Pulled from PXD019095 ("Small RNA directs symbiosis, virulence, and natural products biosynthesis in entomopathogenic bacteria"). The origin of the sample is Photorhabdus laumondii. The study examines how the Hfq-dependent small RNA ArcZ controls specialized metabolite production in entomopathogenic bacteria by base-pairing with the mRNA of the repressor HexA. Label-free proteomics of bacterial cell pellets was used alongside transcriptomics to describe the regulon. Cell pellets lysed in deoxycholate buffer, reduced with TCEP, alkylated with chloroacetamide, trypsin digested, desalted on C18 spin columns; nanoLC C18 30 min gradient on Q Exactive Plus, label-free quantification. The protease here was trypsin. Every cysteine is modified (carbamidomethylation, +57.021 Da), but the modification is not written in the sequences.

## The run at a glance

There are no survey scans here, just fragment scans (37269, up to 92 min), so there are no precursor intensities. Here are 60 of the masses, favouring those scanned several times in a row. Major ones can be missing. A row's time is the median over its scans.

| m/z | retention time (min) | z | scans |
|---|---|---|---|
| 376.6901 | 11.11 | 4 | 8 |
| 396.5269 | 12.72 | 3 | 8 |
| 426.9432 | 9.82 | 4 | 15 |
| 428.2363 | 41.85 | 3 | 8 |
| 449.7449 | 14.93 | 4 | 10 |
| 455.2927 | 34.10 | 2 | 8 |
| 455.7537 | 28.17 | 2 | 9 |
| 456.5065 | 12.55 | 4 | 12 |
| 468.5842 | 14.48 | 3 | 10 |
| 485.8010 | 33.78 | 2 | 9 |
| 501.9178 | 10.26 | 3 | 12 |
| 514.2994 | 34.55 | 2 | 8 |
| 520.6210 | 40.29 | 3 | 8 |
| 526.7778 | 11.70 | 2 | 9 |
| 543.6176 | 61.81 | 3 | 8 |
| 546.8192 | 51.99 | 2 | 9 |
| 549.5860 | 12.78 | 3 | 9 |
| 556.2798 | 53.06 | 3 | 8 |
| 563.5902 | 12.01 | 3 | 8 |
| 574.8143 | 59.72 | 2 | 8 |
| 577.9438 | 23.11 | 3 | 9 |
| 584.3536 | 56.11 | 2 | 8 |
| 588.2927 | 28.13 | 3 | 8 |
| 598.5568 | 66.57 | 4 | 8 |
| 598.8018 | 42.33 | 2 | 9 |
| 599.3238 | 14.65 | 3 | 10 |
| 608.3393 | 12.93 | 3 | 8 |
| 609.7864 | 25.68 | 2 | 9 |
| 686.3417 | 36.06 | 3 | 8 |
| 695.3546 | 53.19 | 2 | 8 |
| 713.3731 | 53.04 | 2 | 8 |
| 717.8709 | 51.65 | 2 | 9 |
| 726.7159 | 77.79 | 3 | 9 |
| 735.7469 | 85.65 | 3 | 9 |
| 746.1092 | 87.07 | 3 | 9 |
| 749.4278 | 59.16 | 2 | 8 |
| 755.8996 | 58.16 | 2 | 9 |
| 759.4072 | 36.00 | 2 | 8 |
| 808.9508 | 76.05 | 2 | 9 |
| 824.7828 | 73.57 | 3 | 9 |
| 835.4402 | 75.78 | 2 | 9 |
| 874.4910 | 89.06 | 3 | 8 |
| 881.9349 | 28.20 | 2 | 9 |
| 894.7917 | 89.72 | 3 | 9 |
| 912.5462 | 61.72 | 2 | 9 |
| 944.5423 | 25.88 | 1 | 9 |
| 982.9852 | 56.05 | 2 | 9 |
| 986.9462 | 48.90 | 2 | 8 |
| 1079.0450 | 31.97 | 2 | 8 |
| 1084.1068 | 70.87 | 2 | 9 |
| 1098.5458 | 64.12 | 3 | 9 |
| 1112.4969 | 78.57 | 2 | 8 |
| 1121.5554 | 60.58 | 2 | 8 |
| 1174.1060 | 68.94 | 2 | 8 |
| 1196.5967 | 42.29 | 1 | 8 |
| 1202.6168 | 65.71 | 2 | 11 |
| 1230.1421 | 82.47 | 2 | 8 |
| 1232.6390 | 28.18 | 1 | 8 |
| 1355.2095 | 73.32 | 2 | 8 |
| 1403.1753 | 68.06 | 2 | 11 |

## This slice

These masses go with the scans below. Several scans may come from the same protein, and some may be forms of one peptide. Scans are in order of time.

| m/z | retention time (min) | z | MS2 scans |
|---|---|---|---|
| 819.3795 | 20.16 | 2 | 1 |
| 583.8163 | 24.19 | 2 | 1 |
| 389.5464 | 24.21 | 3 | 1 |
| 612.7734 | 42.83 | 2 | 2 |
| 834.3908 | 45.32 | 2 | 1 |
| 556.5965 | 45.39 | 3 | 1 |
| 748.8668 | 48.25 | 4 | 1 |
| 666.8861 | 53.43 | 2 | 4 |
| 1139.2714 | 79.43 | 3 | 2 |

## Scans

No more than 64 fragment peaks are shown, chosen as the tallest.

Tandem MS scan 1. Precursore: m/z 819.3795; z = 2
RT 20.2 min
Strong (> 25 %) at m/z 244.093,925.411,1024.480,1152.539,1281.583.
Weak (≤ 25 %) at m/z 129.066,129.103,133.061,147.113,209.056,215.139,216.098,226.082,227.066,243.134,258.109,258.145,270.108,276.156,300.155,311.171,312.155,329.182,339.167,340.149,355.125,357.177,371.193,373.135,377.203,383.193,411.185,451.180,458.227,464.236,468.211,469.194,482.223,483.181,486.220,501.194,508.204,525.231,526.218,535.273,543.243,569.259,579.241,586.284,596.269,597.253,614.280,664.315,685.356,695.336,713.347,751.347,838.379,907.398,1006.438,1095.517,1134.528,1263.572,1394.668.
Call: DQIEGAVSSSEASTEK (0.99)
Protein: Ribose-5-phosphate isomerase A (rpiA, Q7N189)
Annotation: {"b2": 244.093, "y9": 925.411, "y12": 1152.539, "y13": 1281.583, "y10": 1024.480, "b3": 357.177, "y8": 838.379, "y14": 1394.668, "y11": 1095.517, "b2-NH3": 227.066, "b6": 614.280, "y4": 464.236, "y5": 535.273, "y7": 751.347, "y13-H2O": 1263.572, "internal IE": 243.134, "b4": 486.220, "b2-H2O": 226.082, "a2": 216.098, "b6-NH3": 597.253, "y3": 377.203, "internal IEG": 300.155, "internal QIE": 371.193, "y6": 664.315, "b7": 713.347, "a6": 586.284, "b3-H2O": 339.167, "b4-NH3": 469.194, "internal IE-CO": 215.139, "b6-H2O": 596.269, "internal GA": 129.066, "a3": 329.182, "y9-H2O": 907.398, "y12-H2O": 1134.528, "b5": 543.243, "b3-NH3": 340.149, "y1": 147.113, "b4-H2O": 468.211, "internal EGA": 258.109, "y2": 276.156, "b5-NH3": 526.218, "a7": 685.356, "b7-H2O": 695.336, "a4": 458.227, "y1-H2O": 129.103, "y2-H2O": 258.145, "b5-H2O": 525.231}

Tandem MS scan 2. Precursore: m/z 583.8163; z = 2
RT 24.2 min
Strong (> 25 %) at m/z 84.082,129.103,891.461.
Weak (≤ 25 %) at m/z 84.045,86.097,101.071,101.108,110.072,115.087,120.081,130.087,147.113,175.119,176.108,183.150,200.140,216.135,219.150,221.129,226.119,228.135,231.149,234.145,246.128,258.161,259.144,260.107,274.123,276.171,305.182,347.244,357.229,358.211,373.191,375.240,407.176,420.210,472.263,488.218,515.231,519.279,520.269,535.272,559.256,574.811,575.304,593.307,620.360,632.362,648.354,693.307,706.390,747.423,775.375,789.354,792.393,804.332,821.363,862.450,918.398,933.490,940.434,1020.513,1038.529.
Call: KFVCIVDASK (0.99)
Protein: Ribose-5-phosphate isomerase A (rpiA, Q7N189)
Annotation: {"y1-H2O": 129.103, "Imm-K-NH3": 84.082, "y8": 891.461, "y7": 792.393, "y9": 1038.529, "y3": 305.182, "y1": 147.113, "y2": 234.145, "Imm-F": 120.081, "y4": 420.210, "y5": 519.279, "a1": 101.108, "y1-NH3": 130.087, "parent-NH3++": 575.304, "Imm-L/I": 86.097, "b2": 276.171, "b7": 862.450, "y6": 632.362, "internal VCI": 373.191, "b3": 375.240, "internal FVC": 407.176, "b2-NH3": 259.144, "b3-H2O": 357.229, "internal VC": 260.107, "y2-H2O": 216.135, "b2-H2O": 258.161, "b5": 648.354, "b9": 1020.513, "b8": 933.490, "parent-H2O++": 574.811, "internal CIVD": 488.218, "internal CI": 274.123, "a3": 347.244, "internal CI-CO": 246.128, "b4": 535.272, "b6": 747.423, "internal VCIV": 472.263, "a5": 620.360, "b3-NH3": 358.211}
Probably mixed in: GDIIHGLPQQENESSK [z=3] - b6 593.307, y6 693.307, b7 706.390, y7 821.363

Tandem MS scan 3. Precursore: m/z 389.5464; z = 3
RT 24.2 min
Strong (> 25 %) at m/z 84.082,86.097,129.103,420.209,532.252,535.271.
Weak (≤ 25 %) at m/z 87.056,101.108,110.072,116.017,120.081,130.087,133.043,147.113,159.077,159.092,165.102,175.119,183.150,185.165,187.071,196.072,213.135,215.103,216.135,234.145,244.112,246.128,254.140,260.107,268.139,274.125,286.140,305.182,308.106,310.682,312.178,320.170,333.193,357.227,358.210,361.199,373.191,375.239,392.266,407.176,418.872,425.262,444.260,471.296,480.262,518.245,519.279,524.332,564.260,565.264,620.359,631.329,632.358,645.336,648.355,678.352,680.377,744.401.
The same neutral mass as scan 2, in a different charge state and at about the same time. The peaks in common include scan 2's b4, b5, y1, y2, y3, y4, y5 and y6.
Call: KFVCIVDASK (0.99)
Protein: Ribose-5-phosphate isomerase A (rpiA, Q7N189)
Annotation: {"Imm-L/I": 86.097, "y4": 420.209, "Imm-K-NH3": 84.082, "y1-H2O": 129.103, "b4": 535.271, "y2": 234.145, "y5": 519.279, "Imm-F": 120.081, "y1": 147.113, "y3": 305.182, "b5": 648.355, "Imm-C(cam)": 133.043, "b3": 375.239, "y1-NH3": 130.087, "b3-NH3": 358.210, "internal VC": 260.107, "y2-H2O": 216.135, "b4-NH3": 518.245, "a5": 620.359, "internal AS": 159.077, "internal DA": 187.071, "internal VD": 215.103, "internal FVC": 407.176, "b5-NH3": 631.329, "internal VDA": 286.140, "internal CI-CO": 246.128, "b3-H2O": 357.227, "b4++": 268.139, "internal CI": 274.125, "y6": 632.358, "a1": 101.108, "internal VCI": 373.191}

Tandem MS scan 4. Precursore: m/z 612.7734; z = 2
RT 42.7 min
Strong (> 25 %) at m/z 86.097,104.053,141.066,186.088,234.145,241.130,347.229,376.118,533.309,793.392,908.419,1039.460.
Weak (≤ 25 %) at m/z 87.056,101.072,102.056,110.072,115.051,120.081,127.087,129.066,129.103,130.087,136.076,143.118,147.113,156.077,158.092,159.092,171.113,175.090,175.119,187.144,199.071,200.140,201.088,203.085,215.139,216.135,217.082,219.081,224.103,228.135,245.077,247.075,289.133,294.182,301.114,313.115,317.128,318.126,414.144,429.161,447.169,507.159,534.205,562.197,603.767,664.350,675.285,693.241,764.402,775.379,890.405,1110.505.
Call: GGAMDEMWLSK (0.99)
Protein: Acetolactate synthase (ilvI, A0A6L9JLB0)
Annotation: {"b3": 186.088, "y7": 908.419, "Imm-M": 104.053, "y2": 234.145, "Imm-L/I": 86.097, "y3": 347.229, "y6": 793.392, "y8": 1039.460, "y4": 533.309, "internal MDE": 376.118, "y1": 147.113, "y1-H2O": 129.103, "y5": 664.350, "internal AM-CO": 175.090, "b2": 115.051, "internal DEMW": 562.197, "Imm-W": 159.092, "internal MD": 247.075, "y1-NH3": 130.087, "internal DE": 245.077, "a2": 87.056, "internal GA-CO": 101.072, "y2-H2O": 216.135, "internal EMW": 447.169, "Imm-E": 102.056, "internal AM": 203.085, "y7-H2O": 890.405, "internal MW": 318.126, "y6-H2O": 775.379, "b4": 317.128, "internal DE-CO": 217.082, "a3": 158.092, "b5-H2O": 414.144, "internal MD-CO": 219.081, "internal MDEM": 507.159, "a4": 289.133, "parent-H2O++": 603.767, "internal EMW-H2O": 429.161, "internal GA": 129.066, "y9": 1110.505}

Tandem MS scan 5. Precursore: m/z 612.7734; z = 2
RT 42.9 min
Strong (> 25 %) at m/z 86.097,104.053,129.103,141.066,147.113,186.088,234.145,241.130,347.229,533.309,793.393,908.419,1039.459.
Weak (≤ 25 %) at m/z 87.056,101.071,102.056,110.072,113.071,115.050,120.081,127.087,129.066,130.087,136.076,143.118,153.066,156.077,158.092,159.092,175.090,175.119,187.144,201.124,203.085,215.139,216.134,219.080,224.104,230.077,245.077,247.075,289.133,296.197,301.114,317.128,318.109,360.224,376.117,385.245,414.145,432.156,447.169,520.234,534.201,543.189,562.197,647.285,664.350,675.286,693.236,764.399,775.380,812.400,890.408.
The same precursor as scan 4 and at about the same time. Recurring here: scan 4's y1, y2, y3, y4, y5, y6, y7 and y8.
Call: GGAMDEMWLSK (0.99)
Protein: Acetolactate synthase (ilvI, A0A6L9JLB0)
Annotation: {"y7": 908.419, "b3": 186.088, "Imm-M": 104.053, "y2": 234.145, "Imm-L/I": 86.097, "y3": 347.229, "y6": 793.393, "y8": 1039.459, "y1": 147.113, "y4": 533.309, "y1-H2O": 129.103, "y5": 664.350, "internal MDE": 376.117, "internal AM-CO": 175.090, "internal DEMW": 562.197, "b2": 115.050, "Imm-W": 159.092, "internal MD": 247.075, "y1-NH3": 130.087, "internal DE": 245.077, "internal AM": 203.085, "y2-H2O": 216.134, "a2": 87.056, "internal GA-CO": 101.071, "internal EMW": 447.169, "y6-H2O": 775.380, "y7-H2O": 890.408, "a3": 158.092, "Imm-E": 102.056, "internal AMD": 318.109, "b4": 317.128, "internal MD-CO": 219.080, "internal GA": 129.066, "a4": 289.133, "b5-H2O": 414.145, "b6-H2O": 543.189, "y8++": 520.234, "internal LS": 201.124, "b5": 432.156}

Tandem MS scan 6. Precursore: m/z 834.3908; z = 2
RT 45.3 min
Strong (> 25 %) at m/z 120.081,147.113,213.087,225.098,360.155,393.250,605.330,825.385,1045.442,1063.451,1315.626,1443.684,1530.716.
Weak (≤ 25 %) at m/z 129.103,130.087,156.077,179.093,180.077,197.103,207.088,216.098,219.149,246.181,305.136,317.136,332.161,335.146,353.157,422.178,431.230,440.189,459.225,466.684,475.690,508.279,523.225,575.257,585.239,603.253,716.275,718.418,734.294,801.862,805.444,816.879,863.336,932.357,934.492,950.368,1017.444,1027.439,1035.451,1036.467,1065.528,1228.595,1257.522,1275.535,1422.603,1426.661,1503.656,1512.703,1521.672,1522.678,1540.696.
Call: HSQSYMESLPDFVK (0.99)
Protein: Acetolactate synthase (ilvI, A0A6L9JLB0)
Annotation: {"y5": 605.330, "b2": 225.098, "parent-H2O++": 825.385, "b9": 1063.451, "b9-H2O": 1045.442, "y1": 147.113, "y13": 1530.716, "internal PDF": 360.155, "internal PD": 213.087, "y3": 393.250, "Imm-F": 120.081, "y11": 1315.626, "y12": 1443.684, "y2": 246.181, "b11": 1275.535, "y9": 1065.528, "b8-H2O": 932.357, "b8": 950.368, "b7": 863.336, "y7": 805.444, "y1-NH3": 130.087, "y1-H2O": 129.103, "y8": 934.492, "b3": 353.157, "a2": 197.103, "b6": 734.294, "y10": 1228.595, "internal PDFV": 459.225, "b12": 1422.603, "b5": 603.253, "y12-NH3": 1426.661, "y6": 718.418, "b4": 440.189, "b5-H2O": 585.239, "b3-H2O": 335.146, "a9": 1035.451, "b4-H2O": 422.178, "b13 isotope": 1522.678, "internal SQ": 216.098, "b2-H2O": 207.088, "b13": 1521.672, "b11-H2O": 1257.522, "b9-H2O++": 523.225, "b8-H2O++": 466.684, "a5": 575.257, "y4": 508.279, "b8++": 475.690, "a9 isotope": 1036.467, "y13-H2O": 1512.703, "b13-H2O": 1503.656}

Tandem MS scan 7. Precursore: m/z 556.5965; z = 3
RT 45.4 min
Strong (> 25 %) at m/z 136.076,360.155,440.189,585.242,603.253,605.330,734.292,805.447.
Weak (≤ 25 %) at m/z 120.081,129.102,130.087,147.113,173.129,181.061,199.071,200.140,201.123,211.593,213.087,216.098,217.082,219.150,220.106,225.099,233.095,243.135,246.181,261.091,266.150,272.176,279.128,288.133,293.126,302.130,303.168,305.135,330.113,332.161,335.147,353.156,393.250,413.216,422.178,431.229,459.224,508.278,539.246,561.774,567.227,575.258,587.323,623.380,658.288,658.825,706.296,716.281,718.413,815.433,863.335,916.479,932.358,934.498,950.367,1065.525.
The same neutral mass as scan 6, in a different charge state and at about the same time. The peaks in common include scan 6's y1, y2, y3, y4, y5, y6, y7 and y9.
Call: HSQSYMESLPDFVK (0.99)
Protein: Acetolactate synthase (ilvI, A0A6L9JLB0)
Annotation: {"y5": 605.330, "Imm-Y": 136.076, "b5": 603.253, "internal PDF": 360.155, "b5-H2O": 585.242, "b4": 440.189, "y7": 805.447, "b6": 734.292, "internal PD": 213.087, "b8-H2O": 932.358, "b4-H2O": 422.178, "y5++": 303.168, "y3": 393.250, "b7": 863.335, "internal PDFV": 459.224, "a5": 575.258, "b2": 225.099, "y6": 718.413, "y1": 147.113, "b8": 950.367, "internal ME": 261.091, "internal SL-CO": 173.129, "y4": 508.278, "internal ES-H2O": 199.071, "Imm-F": 120.081, "b3": 353.156, "y2": 246.181, "y1-H2O": 129.102, "y8-H2O": 916.479, "b6-H2O": 716.281, "y1-NH3": 130.087, "y9": 1065.525, "internal ME-CO": 233.095, "y5-H2O": 587.323, "b3-H2O": 335.147, "b5++": 302.130, "a6": 706.296, "internal SL": 201.123, "b5-H2O++": 293.126, "internal ES": 217.082, "internal SQ": 216.098, "b4-H2O++": 211.593}

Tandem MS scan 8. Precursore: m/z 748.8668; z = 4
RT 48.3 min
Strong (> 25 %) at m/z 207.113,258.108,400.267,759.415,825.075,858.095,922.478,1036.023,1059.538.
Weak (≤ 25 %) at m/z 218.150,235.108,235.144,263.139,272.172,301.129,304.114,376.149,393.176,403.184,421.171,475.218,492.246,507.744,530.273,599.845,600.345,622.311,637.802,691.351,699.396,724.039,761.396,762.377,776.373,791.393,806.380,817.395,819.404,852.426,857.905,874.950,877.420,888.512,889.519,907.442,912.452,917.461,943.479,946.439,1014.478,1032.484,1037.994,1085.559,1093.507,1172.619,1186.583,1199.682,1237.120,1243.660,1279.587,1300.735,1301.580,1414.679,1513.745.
Call: GEAYVTSDVGQHQMFVALHYPFDKPR (0.99)
Protein: Acetolactate synthase (ilvI, A0A6L9JLB0)
Annotation: {"y6": 759.415, "b3": 258.108, "y21+++": 825.075, "y7": 922.478, "y3": 400.267, "y22+++": 858.095, "internal AY-CO": 207.113, "y8": 1059.538, "internal AY": 235.108, "internal YV-CO": 235.144, "a4": 393.176, "y15++": 943.479, "y20+++": 791.393, "b4": 421.171, "y8++": 530.273, "y19+++": 762.377, "y18+++": 724.039, "y20++": 1186.583, "internal TSD": 304.114, "internal YV": 263.139, "y23+++": 912.452, "internal VTSD": 403.184, "y10": 1243.660, "y14++": 874.950, "y18++": 1085.559, "internal HY": 301.129, "y2": 272.172, "y9": 1172.619}

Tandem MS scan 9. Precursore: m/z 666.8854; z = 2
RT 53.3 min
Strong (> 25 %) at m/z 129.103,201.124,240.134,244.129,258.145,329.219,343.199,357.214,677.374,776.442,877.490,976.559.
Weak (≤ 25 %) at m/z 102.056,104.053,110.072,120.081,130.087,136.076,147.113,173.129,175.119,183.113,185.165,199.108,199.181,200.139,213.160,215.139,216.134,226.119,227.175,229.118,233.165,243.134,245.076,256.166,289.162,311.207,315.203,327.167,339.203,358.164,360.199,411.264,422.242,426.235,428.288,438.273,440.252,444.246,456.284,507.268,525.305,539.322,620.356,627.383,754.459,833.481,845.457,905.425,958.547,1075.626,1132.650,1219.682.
Call: ISGVVTVGLFANR (0.99)
Protein: Ribose-5-phosphate isomerase A (rpiA, Q7N189)
Annotation: {"y8": 877.490, "y9": 976.559, "y6": 677.374, "a4": 329.219, "b3-H2O": 240.134, "y7": 776.442, "b2": 201.124, "internal SGV": 244.129, "b3": 258.145, "b4": 357.214, "internal SGVV": 343.199, "a2": 173.129, "y11": 1132.650, "Imm-F": 120.081, "y1": 175.119, "y12": 1219.682, "y4": 507.268, "y5": 620.356, "b2-H2O": 183.113, "b6-H2O": 539.322, "y3": 360.199, "a5": 428.288, "b5": 456.284, "y9-H2O": 958.547, "internal SGV-H2O": 226.119, "y2": 289.162, "b5-H2O": 438.273, "y10": 1075.626, "internal GVV": 256.166}

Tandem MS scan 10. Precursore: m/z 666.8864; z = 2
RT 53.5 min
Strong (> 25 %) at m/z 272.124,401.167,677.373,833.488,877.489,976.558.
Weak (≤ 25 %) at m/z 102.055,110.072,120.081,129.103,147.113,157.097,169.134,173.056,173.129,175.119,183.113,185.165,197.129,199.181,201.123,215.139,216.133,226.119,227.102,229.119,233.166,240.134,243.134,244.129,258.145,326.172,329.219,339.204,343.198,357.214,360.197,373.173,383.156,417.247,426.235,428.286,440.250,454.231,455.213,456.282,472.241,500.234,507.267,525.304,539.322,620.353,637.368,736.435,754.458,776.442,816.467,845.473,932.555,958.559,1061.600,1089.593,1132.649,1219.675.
The same precursor as scan 9 and at about the same time. Recurring here: scan 9's y4, y5, y6, y7, y8, y9, y11 and y12.
Call: ISGVVTVGLFANR (0.99)
Protein: Ribose-5-phosphate isomerase A (rpiA, Q7N189)
Annotation: {"y8": 877.489, "y9": 976.558, "y6": 677.373, "internal SGV": 244.129, "a4": 329.219, "y7": 776.442, "b2": 201.123, "b3-H2O": 240.134, "b3": 258.145, "b4": 357.214, "internal SGVV": 343.198, "a2": 173.129, "y11": 1132.649, "y12": 1219.675, "internal VGLF": 417.247, "y1": 175.119, "Imm-F": 120.081, "y4": 507.267, "b2-H2O": 183.113, "y5": 620.353, "b6-H2O": 539.322, "internal SGV-H2O": 226.119, "b4-H2O": 339.204, "y3": 360.197, "b5": 456.282, "a5": 428.286}
Probably mixed in: DGVEVPVSLVYR [z=2] - b2 173.056, b3 272.124, b4 401.167, b5 500.234, y5 637.368, y6 736.435, y7 833.488, y8 932.555, y9 1061.600

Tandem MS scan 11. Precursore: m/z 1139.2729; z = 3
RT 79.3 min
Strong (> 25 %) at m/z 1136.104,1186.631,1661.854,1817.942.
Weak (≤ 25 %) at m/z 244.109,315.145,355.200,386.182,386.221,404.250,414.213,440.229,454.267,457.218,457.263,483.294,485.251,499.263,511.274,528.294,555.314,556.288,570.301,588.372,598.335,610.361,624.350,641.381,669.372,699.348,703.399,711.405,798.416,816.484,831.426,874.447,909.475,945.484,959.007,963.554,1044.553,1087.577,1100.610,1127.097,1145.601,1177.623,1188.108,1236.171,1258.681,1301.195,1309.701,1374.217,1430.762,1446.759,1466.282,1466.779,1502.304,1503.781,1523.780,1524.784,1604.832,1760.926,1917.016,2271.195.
Call: AVGWAALEFVTPGTVVGVGTGSTASHFIDALGSIK (0.99)
Protein: Ribose-5-phosphate isomerase A (rpiA, Q7N189)
Annotation: {"y24++": 1136.104, "y25++": 1186.631, "y17": 1661.854, "y19": 1817.942, "y27++": 1309.701, "b6": 556.288, "b5": 485.251, "y6": 588.372, "y20": 1917.016, "b7": 669.372, "y28++": 1374.217, "y24": 2271.195, "b9": 945.484, "b8": 798.416, "y26++": 1236.171, "y15": 1503.781, "y30++ isotope": 1466.779, "a4": 386.221, "internal GWAA": 386.182, "y4": 404.250, "a6": 528.294, "internal PGTVV": 454.267, "y24-H2O++": 1127.097, "y19++": 909.475, "b4": 414.213, "internal GWA": 315.145, "y7": 703.399, "y29++": 1430.762, "y20++": 959.007, "a7": 641.381, "internal VTPG": 355.200, "y18": 1760.926, "b10": 1044.553, "y16": 1604.832, "y9": 963.554, "y17++": 831.426, "y25-H2O++": 1177.623, "internal GW": 244.109, "y10": 1100.610, "y30++": 1466.282, "y12": 1258.681, "y8": 816.484, "y23++": 1087.577, "b11": 1145.601, "a5": 457.263, "y27-NH3++": 1301.195, "y14": 1446.759}

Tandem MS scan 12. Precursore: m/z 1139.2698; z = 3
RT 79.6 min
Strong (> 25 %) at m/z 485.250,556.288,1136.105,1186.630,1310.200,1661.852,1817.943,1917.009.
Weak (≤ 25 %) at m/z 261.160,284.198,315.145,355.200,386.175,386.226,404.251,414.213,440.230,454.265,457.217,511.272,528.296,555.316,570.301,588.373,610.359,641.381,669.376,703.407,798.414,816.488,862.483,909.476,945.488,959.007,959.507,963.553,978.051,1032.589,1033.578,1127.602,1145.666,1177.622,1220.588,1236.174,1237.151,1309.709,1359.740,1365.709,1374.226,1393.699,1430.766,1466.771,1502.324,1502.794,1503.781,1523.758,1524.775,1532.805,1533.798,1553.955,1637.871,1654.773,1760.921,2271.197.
The same precursor as scan 11 and at about the same time. Recurring here: scan 11's y20++, y24, y24++, y25++, y26++, y27++, y28++ and y29++.
Call: AVGWAALEFVTPGTVVGVGTGSTASHFIDALGSIK (0.99)
Protein: Ribose-5-phosphate isomerase A (rpiA, Q7N189)
Annotation: {"y24++": 1136.105, "y17": 1661.852, "y25++": 1186.630, "y19": 1817.943, "y27++ isotope": 1310.200, "b6": 556.288, "y20": 1917.009, "b5": 485.250, "y6": 588.373, "b11-H2O": 1127.602, "b7": 669.376, "y24": 2271.197, "y27++": 1309.709, "internal FI": 261.160, "b9": 945.488, "b8": 798.414, "y15": 1503.781, "y7": 703.407, "y28++": 1374.226, "y4": 404.251, "b4": 414.213, "a4": 386.226, "y26++": 1236.174, "internal VTPG": 355.200, "internal PGTVV": 454.265, "a6": 528.296, "y19++": 909.476, "y20++ isotope": 959.507, "internal GWA": 315.145, "y28-NH3++": 1365.709, "y29++": 1430.766, "a7": 641.381, "y13": 1359.740, "y20++": 959.007, "y9": 963.553, "y18": 1760.921, "y8": 816.488, "b17-H2O": 1637.871, "y25-H2O++": 1177.622}

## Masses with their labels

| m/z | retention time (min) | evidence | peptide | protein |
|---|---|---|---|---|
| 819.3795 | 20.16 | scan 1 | DQIEGAVSSSEASTEK | rpiA |
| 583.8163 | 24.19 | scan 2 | KFVCIVDASK | rpiA |
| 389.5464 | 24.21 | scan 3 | KFVCIVDASK | rpiA |
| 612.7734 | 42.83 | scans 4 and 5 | GGAMDEMWLSK | ilvI |
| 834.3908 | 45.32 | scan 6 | HSQSYMESLPDFVK | ilvI |
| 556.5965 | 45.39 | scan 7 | HSQSYMESLPDFVK | ilvI |
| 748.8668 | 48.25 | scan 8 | GEAYVTSDVGQHQMFVALHYPFDKPR | ilvI |
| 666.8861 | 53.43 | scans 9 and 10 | ISGVVTVGLFANR | rpiA |
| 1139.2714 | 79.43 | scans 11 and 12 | AVGWAALEFVTPGTVVGVGTGSTASHFIDALGSIK | rpiA |

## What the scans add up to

- Scans 1, 2, 3, 9, 10, 11 and 12: 4 peptides of Ribose-5-phosphate isomerase A (rpiA, Q7N189). These scans cover residues 9-59, 112-121 and 189-201 of its 219 residues.
- Scans 4, 5, 6, 7 and 8: 3 peptides of Acetolactate synthase (ilvI, A0A6L9JLB0). These scans cover residues 387-412, 493-506 and 561-571 of its 575 residues.